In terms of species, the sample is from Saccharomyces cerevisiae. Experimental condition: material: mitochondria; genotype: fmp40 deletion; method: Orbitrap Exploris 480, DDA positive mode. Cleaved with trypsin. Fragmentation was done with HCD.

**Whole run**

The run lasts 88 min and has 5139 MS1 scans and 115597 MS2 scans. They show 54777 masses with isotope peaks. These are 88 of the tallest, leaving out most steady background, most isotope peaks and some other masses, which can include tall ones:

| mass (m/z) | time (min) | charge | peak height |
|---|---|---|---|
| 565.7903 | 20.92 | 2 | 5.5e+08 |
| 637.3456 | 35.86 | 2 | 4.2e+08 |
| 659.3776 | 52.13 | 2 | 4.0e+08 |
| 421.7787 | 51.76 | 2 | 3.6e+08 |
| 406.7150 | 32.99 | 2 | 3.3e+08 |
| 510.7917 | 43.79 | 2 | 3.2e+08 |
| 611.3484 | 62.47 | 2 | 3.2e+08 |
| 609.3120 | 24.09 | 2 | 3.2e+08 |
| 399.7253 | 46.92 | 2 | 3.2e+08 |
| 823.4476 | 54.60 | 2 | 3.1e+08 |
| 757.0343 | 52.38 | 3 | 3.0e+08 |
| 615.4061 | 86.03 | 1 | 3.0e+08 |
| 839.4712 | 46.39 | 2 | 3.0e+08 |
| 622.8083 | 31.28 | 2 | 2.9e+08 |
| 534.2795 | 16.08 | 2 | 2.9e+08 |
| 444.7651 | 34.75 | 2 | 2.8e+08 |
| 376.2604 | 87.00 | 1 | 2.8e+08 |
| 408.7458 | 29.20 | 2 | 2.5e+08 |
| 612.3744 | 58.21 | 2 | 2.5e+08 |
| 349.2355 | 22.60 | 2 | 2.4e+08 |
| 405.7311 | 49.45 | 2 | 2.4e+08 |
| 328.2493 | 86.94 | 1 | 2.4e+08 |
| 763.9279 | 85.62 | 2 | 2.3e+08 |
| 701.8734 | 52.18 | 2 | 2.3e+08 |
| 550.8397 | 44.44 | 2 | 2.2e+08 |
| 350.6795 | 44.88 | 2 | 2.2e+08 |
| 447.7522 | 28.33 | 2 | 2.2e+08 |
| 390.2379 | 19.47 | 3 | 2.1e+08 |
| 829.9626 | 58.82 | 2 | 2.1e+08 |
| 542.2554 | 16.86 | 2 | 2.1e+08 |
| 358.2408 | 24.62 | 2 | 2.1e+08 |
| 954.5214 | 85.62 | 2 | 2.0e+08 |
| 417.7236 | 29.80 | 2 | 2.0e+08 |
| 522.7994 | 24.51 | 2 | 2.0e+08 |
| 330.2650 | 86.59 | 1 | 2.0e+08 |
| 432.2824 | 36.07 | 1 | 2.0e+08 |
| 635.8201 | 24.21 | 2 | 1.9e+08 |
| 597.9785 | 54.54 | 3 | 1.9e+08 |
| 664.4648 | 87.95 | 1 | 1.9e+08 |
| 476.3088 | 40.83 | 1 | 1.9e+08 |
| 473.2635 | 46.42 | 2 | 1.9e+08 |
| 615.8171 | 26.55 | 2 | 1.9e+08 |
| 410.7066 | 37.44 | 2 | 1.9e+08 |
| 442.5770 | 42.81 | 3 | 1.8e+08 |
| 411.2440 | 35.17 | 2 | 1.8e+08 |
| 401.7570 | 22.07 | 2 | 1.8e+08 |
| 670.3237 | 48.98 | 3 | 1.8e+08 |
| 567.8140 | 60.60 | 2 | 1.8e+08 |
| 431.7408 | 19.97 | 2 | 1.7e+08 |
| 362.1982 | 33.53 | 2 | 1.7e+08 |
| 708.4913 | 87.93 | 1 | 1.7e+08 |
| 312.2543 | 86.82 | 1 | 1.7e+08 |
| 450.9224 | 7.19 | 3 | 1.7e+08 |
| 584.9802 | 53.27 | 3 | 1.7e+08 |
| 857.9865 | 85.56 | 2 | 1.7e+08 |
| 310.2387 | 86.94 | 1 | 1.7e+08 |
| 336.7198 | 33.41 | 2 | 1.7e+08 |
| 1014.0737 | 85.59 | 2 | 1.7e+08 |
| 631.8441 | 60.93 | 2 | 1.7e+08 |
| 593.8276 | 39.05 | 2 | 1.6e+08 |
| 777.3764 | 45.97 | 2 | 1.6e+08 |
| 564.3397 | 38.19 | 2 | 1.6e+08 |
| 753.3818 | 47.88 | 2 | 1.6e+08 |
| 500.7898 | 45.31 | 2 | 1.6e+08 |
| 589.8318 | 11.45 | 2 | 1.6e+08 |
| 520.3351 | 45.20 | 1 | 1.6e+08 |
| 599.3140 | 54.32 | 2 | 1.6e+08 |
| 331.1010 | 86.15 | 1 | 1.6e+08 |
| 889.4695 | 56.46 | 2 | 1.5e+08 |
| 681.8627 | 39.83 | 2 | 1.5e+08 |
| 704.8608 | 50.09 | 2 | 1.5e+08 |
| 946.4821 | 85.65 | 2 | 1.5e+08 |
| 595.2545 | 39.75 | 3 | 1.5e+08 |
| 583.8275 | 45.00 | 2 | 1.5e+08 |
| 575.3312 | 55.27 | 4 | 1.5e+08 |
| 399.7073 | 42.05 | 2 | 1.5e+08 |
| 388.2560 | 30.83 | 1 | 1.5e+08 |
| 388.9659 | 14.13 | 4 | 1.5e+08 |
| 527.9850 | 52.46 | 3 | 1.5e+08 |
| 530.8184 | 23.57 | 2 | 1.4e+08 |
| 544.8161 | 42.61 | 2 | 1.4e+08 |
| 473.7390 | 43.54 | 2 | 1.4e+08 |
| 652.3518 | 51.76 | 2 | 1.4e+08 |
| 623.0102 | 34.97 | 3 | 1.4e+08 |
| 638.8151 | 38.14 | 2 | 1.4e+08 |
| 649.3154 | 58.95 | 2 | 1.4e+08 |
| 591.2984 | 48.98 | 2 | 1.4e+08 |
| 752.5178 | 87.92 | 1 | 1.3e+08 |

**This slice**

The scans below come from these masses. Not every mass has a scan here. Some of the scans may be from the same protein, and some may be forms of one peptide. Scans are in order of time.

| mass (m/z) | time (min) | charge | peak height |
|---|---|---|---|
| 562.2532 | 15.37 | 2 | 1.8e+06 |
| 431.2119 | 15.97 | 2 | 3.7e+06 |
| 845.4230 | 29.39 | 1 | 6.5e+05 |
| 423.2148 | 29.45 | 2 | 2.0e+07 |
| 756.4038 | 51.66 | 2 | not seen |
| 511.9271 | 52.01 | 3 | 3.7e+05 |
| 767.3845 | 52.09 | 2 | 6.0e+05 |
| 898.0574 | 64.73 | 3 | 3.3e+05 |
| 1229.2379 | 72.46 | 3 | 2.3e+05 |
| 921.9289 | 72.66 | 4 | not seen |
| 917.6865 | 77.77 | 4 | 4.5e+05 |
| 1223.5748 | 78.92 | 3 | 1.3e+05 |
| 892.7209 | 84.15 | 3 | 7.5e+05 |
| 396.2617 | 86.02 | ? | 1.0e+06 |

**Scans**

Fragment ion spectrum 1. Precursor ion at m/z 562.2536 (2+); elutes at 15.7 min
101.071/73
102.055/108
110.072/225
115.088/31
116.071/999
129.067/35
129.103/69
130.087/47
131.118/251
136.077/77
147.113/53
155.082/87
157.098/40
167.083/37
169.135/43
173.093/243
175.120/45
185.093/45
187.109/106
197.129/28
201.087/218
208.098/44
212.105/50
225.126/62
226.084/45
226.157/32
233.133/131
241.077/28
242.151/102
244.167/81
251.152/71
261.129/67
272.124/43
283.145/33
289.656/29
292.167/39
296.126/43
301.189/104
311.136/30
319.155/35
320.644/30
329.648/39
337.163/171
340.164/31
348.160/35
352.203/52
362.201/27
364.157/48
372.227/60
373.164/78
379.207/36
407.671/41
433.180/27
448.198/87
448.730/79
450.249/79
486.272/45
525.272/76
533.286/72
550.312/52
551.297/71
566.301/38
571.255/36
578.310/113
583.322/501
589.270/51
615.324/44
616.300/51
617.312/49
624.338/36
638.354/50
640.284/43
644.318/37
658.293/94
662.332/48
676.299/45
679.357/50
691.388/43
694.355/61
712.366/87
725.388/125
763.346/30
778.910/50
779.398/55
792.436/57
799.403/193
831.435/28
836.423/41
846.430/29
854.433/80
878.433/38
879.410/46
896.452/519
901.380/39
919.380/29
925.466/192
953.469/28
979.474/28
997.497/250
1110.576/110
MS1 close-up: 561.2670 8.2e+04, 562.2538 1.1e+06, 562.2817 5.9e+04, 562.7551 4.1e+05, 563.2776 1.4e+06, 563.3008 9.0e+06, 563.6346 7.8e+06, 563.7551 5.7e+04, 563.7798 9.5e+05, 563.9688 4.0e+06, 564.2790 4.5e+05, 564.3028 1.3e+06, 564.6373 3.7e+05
Sequences that fit:
  M[Oxidation]ISGPSSSSSAP 0.99
Annotation:
116.071 → y1
187.109 → y2
197.129 → b2-CH4SO
233.133 → a2
261.129 → b2
348.160 → b3
525.272 → b6-CH4SO
571.255 → b6-H2O
589.270 → b6
658.293 → b7-H2O
676.299 → b7
919.380 → b10-H2O

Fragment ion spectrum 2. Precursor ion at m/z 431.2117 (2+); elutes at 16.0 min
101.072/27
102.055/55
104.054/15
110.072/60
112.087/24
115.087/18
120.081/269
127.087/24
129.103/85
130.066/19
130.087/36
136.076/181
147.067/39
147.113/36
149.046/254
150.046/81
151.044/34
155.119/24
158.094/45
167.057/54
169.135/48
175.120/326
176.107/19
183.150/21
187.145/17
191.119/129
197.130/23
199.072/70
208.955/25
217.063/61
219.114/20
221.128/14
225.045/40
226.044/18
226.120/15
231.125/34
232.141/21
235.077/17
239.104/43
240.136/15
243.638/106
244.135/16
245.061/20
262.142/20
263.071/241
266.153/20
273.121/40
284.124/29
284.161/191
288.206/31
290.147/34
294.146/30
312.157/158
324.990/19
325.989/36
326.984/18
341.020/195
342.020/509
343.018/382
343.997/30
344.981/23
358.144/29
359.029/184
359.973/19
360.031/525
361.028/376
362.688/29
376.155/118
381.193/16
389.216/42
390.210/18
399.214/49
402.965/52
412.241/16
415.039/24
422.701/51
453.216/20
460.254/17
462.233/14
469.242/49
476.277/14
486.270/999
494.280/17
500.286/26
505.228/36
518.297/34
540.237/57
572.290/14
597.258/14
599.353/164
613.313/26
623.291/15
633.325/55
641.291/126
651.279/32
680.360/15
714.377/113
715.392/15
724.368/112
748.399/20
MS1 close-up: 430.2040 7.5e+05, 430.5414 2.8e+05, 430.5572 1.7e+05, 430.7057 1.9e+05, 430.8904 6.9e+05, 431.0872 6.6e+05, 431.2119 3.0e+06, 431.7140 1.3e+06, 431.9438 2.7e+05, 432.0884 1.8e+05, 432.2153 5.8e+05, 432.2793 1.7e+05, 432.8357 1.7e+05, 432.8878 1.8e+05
Sequences that fit:
  M[Oxidation]DLPVDR 0.99
Annotation:
104.054 → imm. M
112.087 → imm. R-NH3
158.094 → y1-NH3
175.120 → y1
199.072 → b2-CH4SO
235.077 → a2
243.638 → y4++
245.061 → b2-H2O
263.071 → b2
273.121 → y2-NH3
290.147 → y2
312.157 → b3-CH4SO
358.144 → b3-H2O
376.155 → b3
389.216 → y3
399.214 → precursor-CH4SO++
422.701 → precursor-NH3++
469.242 → y4-NH3
486.270 → y4
599.353 → y5
714.377 → y6

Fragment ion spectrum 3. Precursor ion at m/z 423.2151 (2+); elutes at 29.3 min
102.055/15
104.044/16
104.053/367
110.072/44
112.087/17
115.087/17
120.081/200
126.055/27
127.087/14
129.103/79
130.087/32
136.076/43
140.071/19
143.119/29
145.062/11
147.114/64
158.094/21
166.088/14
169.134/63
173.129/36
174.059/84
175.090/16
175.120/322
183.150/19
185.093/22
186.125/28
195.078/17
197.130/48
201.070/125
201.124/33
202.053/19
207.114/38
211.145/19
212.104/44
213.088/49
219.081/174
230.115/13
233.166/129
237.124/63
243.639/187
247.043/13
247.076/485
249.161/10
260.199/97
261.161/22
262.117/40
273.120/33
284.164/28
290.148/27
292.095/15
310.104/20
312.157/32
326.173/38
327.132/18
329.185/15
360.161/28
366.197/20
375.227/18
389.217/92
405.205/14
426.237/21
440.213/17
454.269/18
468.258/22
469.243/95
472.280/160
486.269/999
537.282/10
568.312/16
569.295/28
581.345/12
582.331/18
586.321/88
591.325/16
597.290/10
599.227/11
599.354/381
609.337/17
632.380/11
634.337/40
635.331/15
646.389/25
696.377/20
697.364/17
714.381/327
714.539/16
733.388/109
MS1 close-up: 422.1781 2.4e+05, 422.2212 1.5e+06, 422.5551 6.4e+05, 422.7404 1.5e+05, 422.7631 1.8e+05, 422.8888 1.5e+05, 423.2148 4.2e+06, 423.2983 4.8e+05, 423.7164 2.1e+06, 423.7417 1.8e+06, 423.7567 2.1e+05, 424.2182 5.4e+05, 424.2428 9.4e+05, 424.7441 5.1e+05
Compared with scan 2, the neutral mass is about 15.99 Da lighter. Recurring here: scan 2's y1, y2, y3, y4, y4++, y5 and y6. Shifted by that mass: that scan's b2 to 247.076, b3 to 360.161.
Sequences that fit:
  MDLPVDR 0.99
Annotation:
104.053 → imm. M
112.087 → imm. R-NH3
158.094 → y1-NH3
169.134 → int PV-CO
175.120 → y1
183.150 → int LP-CO
197.130 → int PV
211.145 → int LP
219.081 → a2
243.639 → y4++
247.076 → b2
273.120 → y2-NH3
290.148 → y2
312.157 → int PVD
326.173 → int DLP
360.161 → b3
389.217 → y3
468.258 → y4-H2O
469.243 → y4-NH3
486.269 → y4
581.345 → y5-H2O
582.331 → y5-NH3
599.354 → y5
696.377 → y6-H2O
714.381 → y6

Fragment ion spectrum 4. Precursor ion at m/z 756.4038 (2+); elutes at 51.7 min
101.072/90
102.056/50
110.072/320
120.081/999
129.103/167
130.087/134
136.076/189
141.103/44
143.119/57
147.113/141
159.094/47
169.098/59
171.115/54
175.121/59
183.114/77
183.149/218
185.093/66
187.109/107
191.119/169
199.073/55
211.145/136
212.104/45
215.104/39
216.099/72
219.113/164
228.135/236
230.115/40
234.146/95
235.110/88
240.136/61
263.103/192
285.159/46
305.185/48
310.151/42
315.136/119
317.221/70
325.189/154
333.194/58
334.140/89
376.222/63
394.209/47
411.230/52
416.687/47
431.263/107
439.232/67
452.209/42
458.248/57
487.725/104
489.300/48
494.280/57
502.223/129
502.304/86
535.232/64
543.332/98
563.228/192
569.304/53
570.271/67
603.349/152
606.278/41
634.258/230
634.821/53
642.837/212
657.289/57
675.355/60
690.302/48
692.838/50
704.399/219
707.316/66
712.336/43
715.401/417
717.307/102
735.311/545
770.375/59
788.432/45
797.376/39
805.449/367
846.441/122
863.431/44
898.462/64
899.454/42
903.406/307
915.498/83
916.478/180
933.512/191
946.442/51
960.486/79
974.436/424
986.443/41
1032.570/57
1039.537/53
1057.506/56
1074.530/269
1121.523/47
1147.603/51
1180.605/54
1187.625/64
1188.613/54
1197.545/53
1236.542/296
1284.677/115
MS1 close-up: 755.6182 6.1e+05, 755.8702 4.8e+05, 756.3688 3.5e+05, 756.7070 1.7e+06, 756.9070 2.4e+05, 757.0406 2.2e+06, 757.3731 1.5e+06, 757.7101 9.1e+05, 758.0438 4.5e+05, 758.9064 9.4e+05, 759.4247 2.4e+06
Sequences that fit:
  INPLNNMPELAASK 0.99
Annotation:
102.056 → imm. E
129.103 → y1-H2O
130.087 → y1-NH3
147.113 → y1
228.135 → b2
234.146 → y2
305.185 → y3
325.189 → b3
376.222 → y4
489.300 → y5
642.837 → y12++
715.401 → y7
846.441 → y8
960.486 → y9
1057.506 → y10-NH3
1074.530 → y10
1187.625 → y11
1284.677 → y12

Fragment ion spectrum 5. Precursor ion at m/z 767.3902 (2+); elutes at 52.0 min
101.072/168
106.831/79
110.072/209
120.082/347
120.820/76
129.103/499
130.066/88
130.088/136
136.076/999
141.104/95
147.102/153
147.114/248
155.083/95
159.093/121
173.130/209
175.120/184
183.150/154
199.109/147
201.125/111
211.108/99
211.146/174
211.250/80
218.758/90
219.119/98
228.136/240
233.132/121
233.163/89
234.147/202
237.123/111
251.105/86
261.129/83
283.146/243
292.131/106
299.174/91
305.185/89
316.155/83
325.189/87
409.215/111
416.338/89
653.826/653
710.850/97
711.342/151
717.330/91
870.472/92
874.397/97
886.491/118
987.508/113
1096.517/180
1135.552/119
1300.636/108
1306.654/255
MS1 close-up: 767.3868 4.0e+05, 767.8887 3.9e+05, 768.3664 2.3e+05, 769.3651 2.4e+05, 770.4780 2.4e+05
Relative to scan 4, the neutral mass is about 21.97 Da heavier. Recurring here: that scan's b2, b3, y1, y2 and y3. Shifted by that mass, divided by the ion's charge: that scan's y10 to 1096.517, y12 to 1306.654, y12++ to 653.826.
Sequences that fit:
  INPLNNMPELAASK + a sodium ion in place of a proton (+21.982 Da) (site open) 0.90
Annotation:
129.103 → y1-H2O
130.088 → y1-NH3
147.114 → y1
211.108 → b2-NH3
228.136 → b2
234.147 → y2
305.185 → y3
325.189 → b3
653.826 → y12++
710.850 → y13++
1096.517 → y10
1300.636 → b12
1306.654 → y12

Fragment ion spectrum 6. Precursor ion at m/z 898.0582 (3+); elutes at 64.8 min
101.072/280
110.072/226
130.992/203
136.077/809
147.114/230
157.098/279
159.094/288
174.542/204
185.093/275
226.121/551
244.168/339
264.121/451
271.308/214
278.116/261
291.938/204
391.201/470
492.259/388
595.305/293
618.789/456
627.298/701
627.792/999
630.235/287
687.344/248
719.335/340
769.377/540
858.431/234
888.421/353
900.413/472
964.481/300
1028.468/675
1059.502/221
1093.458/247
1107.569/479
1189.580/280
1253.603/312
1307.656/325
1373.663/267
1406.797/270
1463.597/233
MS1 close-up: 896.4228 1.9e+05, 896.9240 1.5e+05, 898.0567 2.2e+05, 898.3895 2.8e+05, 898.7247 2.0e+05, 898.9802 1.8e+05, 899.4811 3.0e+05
Sequences that fit:
  SPDSNEFWEYPSPQQMYNAM[Oxidation]VR 0.90
Annotation:
101.072 → imm. Q
136.077 → imm. Y
157.098 → a2
159.094 → imm. W
185.093 → b2
492.259 → y4
618.789 → y10-NH3++
627.298 → y10++
630.235 → b6
719.335 → y12++
769.377 → y6
900.413 → y7
1028.468 → y8
1189.580 → y10-CH4SO
1373.663 → y12-CH4SO

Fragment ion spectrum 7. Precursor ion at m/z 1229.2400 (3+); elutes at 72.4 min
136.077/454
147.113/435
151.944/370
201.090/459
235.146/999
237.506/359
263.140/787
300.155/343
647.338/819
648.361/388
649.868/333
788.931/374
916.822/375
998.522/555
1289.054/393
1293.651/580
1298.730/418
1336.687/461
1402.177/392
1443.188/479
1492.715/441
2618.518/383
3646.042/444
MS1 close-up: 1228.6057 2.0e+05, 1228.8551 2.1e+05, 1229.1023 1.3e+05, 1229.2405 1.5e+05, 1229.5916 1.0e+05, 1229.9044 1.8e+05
Sequences that fit:
  YVLDFYGGPDDEN[Deamidated]GM[Oxidation]PTFHVDVRPALDSLDNAK at M+1 0.50
  YVLDFYGGPDDENGM[Oxidation]PTFHVDVRPALDSLDNAK at M+2 0.10
Either deamidation, or the instrument picked a heavier isotope.
Annotation, taking the likeliest candidate:
136.077 → imm. Y
147.113 → y1
235.146 → a2
263.140 → b2
300.155 → int ALD
647.338 → y6

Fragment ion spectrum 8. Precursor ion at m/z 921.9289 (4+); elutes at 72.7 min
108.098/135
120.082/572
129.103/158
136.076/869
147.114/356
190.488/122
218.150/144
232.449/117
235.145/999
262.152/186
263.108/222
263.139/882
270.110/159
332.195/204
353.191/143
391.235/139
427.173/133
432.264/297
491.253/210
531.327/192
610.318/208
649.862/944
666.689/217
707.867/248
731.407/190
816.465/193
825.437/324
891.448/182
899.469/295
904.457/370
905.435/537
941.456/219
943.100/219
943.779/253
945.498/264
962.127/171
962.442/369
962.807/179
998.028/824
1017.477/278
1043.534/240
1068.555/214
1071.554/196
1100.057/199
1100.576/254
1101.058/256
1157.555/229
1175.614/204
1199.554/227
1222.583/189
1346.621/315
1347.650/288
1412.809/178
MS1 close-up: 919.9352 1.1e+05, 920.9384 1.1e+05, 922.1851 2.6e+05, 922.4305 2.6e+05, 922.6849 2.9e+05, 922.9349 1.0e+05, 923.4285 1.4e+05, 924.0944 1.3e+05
Sequences that fit:
  YVLDFYGGPDDEN[Deamidated]GM[Oxidation]PTFHVDVRPALDSLDNAK 0.40
Annotation:
120.082 → imm. F
129.103 → y1-H2O
136.076 → imm. Y
147.114 → y1
218.150 → y2
235.145 → a2
263.139 → b2
270.110 → int GPD
332.195 → y3
491.253 → b4
649.862 → y12++
825.437 → y15++
943.100 → y26+++
962.127 → y27+++
998.028 → y18++
1043.534 → y10
1071.554 → y19++
1100.057 → y20++
1157.555 → y21++

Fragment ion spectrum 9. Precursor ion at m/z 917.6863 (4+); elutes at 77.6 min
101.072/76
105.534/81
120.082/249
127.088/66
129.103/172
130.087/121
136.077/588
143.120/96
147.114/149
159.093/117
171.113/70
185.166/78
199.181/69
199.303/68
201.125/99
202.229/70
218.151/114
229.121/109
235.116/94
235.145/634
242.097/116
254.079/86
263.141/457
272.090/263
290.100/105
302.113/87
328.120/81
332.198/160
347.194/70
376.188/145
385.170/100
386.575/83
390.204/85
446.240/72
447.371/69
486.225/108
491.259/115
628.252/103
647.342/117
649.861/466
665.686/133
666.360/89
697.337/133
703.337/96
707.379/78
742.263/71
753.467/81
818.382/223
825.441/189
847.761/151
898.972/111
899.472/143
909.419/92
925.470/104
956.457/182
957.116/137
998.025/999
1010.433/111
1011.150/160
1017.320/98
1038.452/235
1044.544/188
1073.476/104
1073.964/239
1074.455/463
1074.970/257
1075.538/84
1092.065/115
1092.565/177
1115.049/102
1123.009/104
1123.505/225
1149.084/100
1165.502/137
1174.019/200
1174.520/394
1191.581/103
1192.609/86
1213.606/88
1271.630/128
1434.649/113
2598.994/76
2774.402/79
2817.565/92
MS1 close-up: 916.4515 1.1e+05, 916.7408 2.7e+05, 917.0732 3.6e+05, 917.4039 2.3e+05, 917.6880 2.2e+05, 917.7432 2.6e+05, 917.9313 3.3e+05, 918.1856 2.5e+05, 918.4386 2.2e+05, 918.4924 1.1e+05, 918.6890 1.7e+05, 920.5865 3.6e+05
Sequences that fit:
  YVLDFYGGPDDENGMPTFHVDVRPALDSLDNAK 0.90
Annotation:
120.082 → imm. F
129.103 → y1-H2O
130.087 → y1-NH3
136.077 → imm. Y
147.114 → y1
201.125 → y2-NH3
218.151 → y2
229.121 → int LD
235.145 → a2
263.141 → b2
332.198 → y3
376.188 → int LDF
491.259 → b4
647.342 → y6
649.861 → y12++
665.686 → y18+++
697.337 → int PTFHVD
707.379 → y13++
825.441 → y15++
847.761 → y23+++
898.972 → y16++
899.472 → y16++ 13C
956.457 → y27+++
998.025 → y18++
1092.065 → y20++
1092.565 → y20++ 13C
1149.084 → y21++
1213.606 → y22++

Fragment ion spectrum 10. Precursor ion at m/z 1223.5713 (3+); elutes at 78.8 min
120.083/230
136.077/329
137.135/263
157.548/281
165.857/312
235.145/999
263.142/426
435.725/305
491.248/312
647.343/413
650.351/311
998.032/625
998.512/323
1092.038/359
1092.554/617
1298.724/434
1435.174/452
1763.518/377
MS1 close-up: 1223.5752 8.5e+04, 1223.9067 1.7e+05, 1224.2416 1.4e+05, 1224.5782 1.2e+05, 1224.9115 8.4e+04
Sequences that fit:
  YVLDFYGGPDDEN[Deamidated]GMPTFHVDVRPALDSLDNAK 0.40
Annotation:
120.083 → imm. F
136.077 → imm. Y
235.145 → a2
263.142 → b2
491.248 → b4
647.343 → y6
998.032 → y18++
1092.038 → y20++
1298.724 → y12

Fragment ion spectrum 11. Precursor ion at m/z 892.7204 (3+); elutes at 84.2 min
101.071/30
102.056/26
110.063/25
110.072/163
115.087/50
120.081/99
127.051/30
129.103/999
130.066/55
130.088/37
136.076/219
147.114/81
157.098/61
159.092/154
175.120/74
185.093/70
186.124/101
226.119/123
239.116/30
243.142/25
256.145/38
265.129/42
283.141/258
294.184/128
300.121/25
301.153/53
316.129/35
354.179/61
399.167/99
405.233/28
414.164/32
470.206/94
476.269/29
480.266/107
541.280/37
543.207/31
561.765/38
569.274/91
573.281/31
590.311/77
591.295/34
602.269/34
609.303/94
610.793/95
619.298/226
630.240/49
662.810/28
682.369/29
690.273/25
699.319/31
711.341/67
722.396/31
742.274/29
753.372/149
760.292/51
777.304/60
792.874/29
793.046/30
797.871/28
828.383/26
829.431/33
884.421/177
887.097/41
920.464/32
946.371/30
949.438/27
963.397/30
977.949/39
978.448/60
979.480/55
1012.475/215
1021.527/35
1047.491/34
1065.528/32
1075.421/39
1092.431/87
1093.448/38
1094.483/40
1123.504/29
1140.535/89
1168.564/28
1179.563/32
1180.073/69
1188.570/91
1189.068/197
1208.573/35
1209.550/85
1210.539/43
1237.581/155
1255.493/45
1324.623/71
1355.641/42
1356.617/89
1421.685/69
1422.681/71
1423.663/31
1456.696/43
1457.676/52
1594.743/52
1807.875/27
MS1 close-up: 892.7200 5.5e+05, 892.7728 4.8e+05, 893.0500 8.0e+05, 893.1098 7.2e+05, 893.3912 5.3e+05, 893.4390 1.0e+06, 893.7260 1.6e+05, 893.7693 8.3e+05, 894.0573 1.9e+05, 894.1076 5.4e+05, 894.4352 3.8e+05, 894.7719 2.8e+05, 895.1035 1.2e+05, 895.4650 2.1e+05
Relative to scan 6, the neutral mass is about 16.01 Da lighter. The peaks in common include that scan's b2 and b6. Moved by the same mass, divided by the ion's charge: that scan's y6 to 753.372, y8 to 1012.475, y10++ to 619.298, y12++ to 711.341.
Sequences that fit:
  SPDSNEFWEYPSPQQMYNAMVR 0.90
Annotation:
101.071 → imm. Q
102.056 → imm. E
120.081 → imm. F
136.076 → imm. Y
157.098 → a2
159.092 → imm. W
175.120 → y1
185.093 → b2
300.121 → b3
354.179 → int PQQ
405.233 → y3
414.164 → int PDSN
476.269 → y4
543.207 → int PDSNE
573.281 → y5-NH3
590.311 → y5
610.793 → y10-NH3++
619.298 → y10++
630.240 → b6
662.810 → y11++
690.273 → int PDSNEF
711.341 → y12++
753.372 → y6
760.292 → b7-NH3
777.304 → b7
792.874 → y13++
884.421 → y7
946.371 → b8-NH3
963.397 → b8
1012.475 → y8
1092.431 → b9
1123.504 → y9-NH3
1140.535 → y9
1237.581 → y10
1255.493 → b10
1324.623 → y11
1421.685 → y12
1422.681 → y12 13C

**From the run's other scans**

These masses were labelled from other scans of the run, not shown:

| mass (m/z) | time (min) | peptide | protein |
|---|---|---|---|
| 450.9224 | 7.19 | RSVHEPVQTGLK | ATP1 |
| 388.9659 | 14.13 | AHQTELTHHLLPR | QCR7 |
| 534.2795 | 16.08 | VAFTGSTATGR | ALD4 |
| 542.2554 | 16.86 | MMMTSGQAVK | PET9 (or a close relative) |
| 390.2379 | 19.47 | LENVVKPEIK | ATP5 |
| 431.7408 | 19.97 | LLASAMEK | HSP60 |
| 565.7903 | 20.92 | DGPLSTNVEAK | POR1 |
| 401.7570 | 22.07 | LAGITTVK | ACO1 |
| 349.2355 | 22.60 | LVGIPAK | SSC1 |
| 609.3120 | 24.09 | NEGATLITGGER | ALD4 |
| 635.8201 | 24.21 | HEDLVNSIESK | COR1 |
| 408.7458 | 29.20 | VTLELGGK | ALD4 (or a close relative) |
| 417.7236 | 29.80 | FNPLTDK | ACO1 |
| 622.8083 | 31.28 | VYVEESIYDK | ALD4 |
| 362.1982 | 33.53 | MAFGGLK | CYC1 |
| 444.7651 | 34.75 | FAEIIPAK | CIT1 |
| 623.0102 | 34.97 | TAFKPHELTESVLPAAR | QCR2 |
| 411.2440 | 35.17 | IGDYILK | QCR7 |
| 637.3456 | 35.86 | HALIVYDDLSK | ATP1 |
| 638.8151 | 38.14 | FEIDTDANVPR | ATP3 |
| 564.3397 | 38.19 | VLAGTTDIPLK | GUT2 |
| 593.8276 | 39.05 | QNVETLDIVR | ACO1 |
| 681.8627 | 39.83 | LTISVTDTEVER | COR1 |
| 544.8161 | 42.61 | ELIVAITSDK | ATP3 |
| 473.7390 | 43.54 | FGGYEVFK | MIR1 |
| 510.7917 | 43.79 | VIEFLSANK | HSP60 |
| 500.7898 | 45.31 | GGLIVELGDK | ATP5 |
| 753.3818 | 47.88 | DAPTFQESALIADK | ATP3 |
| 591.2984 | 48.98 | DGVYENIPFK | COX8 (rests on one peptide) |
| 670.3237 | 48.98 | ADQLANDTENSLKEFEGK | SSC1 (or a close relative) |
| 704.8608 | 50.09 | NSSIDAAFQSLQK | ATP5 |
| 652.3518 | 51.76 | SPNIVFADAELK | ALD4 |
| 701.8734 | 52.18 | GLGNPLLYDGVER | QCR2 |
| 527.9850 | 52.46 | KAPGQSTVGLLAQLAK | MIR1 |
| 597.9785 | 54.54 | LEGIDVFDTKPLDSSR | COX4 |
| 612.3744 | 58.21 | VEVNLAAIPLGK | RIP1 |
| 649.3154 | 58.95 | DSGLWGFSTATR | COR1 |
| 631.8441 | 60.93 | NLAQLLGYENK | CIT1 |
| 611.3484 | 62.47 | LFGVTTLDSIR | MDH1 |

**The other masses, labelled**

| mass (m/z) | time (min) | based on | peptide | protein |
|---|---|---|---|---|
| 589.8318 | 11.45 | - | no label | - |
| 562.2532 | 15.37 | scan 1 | M[Oxidation]ISGPSSSSSAP | CYC3 |
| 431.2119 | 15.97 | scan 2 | M[Oxidation]DLPVDR | CYC3 |
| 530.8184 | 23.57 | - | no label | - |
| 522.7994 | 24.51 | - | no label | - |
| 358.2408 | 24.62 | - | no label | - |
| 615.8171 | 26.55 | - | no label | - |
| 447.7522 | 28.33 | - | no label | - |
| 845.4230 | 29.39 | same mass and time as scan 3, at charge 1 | MDLPVDR | CYC3 |
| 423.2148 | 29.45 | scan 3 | MDLPVDR | CYC3 |
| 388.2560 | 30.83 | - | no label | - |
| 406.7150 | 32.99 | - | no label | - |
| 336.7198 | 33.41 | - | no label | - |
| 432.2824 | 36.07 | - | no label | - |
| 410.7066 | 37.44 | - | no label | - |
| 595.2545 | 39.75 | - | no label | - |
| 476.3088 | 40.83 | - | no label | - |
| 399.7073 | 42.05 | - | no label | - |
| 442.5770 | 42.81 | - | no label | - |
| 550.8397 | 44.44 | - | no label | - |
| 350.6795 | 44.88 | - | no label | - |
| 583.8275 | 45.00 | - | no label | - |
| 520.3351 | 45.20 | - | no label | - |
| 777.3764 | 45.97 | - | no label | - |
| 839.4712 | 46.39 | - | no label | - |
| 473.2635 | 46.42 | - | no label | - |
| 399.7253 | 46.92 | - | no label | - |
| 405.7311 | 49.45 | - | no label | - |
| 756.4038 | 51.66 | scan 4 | INPLNNMPELAASK | CYC3 |
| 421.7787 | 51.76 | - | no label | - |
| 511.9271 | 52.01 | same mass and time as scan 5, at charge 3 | INPLNNMPELAASK and a sodium ion in place of a proton (+21.982 Da), position not fixed by the fragments | CYC3 |
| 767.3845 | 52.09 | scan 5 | INPLNNMPELAASK with a sodium ion in place of a proton (+21.982 Da) (unlocalised) | CYC3 |
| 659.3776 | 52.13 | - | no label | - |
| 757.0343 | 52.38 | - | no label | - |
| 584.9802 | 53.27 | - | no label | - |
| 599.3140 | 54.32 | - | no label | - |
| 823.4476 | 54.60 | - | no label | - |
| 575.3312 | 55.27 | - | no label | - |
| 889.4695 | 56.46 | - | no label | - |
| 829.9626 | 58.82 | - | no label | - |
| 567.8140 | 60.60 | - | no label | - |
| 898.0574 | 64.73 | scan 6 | SPDSNEFWEYPSPQQMYNAM[Oxidation]VR | CYC3 |
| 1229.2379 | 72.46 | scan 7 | YVLDFYGGPDDEN[Deamidated]GM[Oxidation]PTFHVDVRPALDSLDNAK at M+1 (uncertain) | CYC3, if the peptide is right |
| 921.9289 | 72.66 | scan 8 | YVLDFYGGPDDEN[Deamidated]GM[Oxidation]PTFHVDVRPALDSLDNAK (only a guess) | CYC3, if the peptide is right |
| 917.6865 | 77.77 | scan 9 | YVLDFYGGPDDENGMPTFHVDVRPALDSLDNAK | CYC3 |
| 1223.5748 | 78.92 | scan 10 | YVLDFYGGPDDEN[Deamidated]GMPTFHVDVRPALDSLDNAK (only a guess) | CYC3, if the peptide is right |
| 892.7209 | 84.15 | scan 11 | SPDSNEFWEYPSPQQMYNAMVR | CYC3 |
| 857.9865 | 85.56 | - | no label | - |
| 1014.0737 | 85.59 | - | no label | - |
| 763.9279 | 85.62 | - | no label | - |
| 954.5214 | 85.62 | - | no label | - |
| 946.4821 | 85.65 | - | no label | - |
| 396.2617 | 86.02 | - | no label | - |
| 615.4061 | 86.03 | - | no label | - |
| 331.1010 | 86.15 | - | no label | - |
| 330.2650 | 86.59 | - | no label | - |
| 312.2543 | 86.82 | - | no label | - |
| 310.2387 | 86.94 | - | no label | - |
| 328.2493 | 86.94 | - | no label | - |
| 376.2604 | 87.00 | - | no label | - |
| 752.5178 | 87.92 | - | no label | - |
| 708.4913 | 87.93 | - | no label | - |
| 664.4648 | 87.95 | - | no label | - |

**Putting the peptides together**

- Scans 1, 2, 3, 4, 5, 6, 9 and 11: 5 peptides of Holocytochrome-c synthase (CYC3, P06182). These scans cover residues 52-65, 71-77, 85-106, 216-248 and 258-269 of its 269 residues. Scans 7, 8 and 10 may belong here too.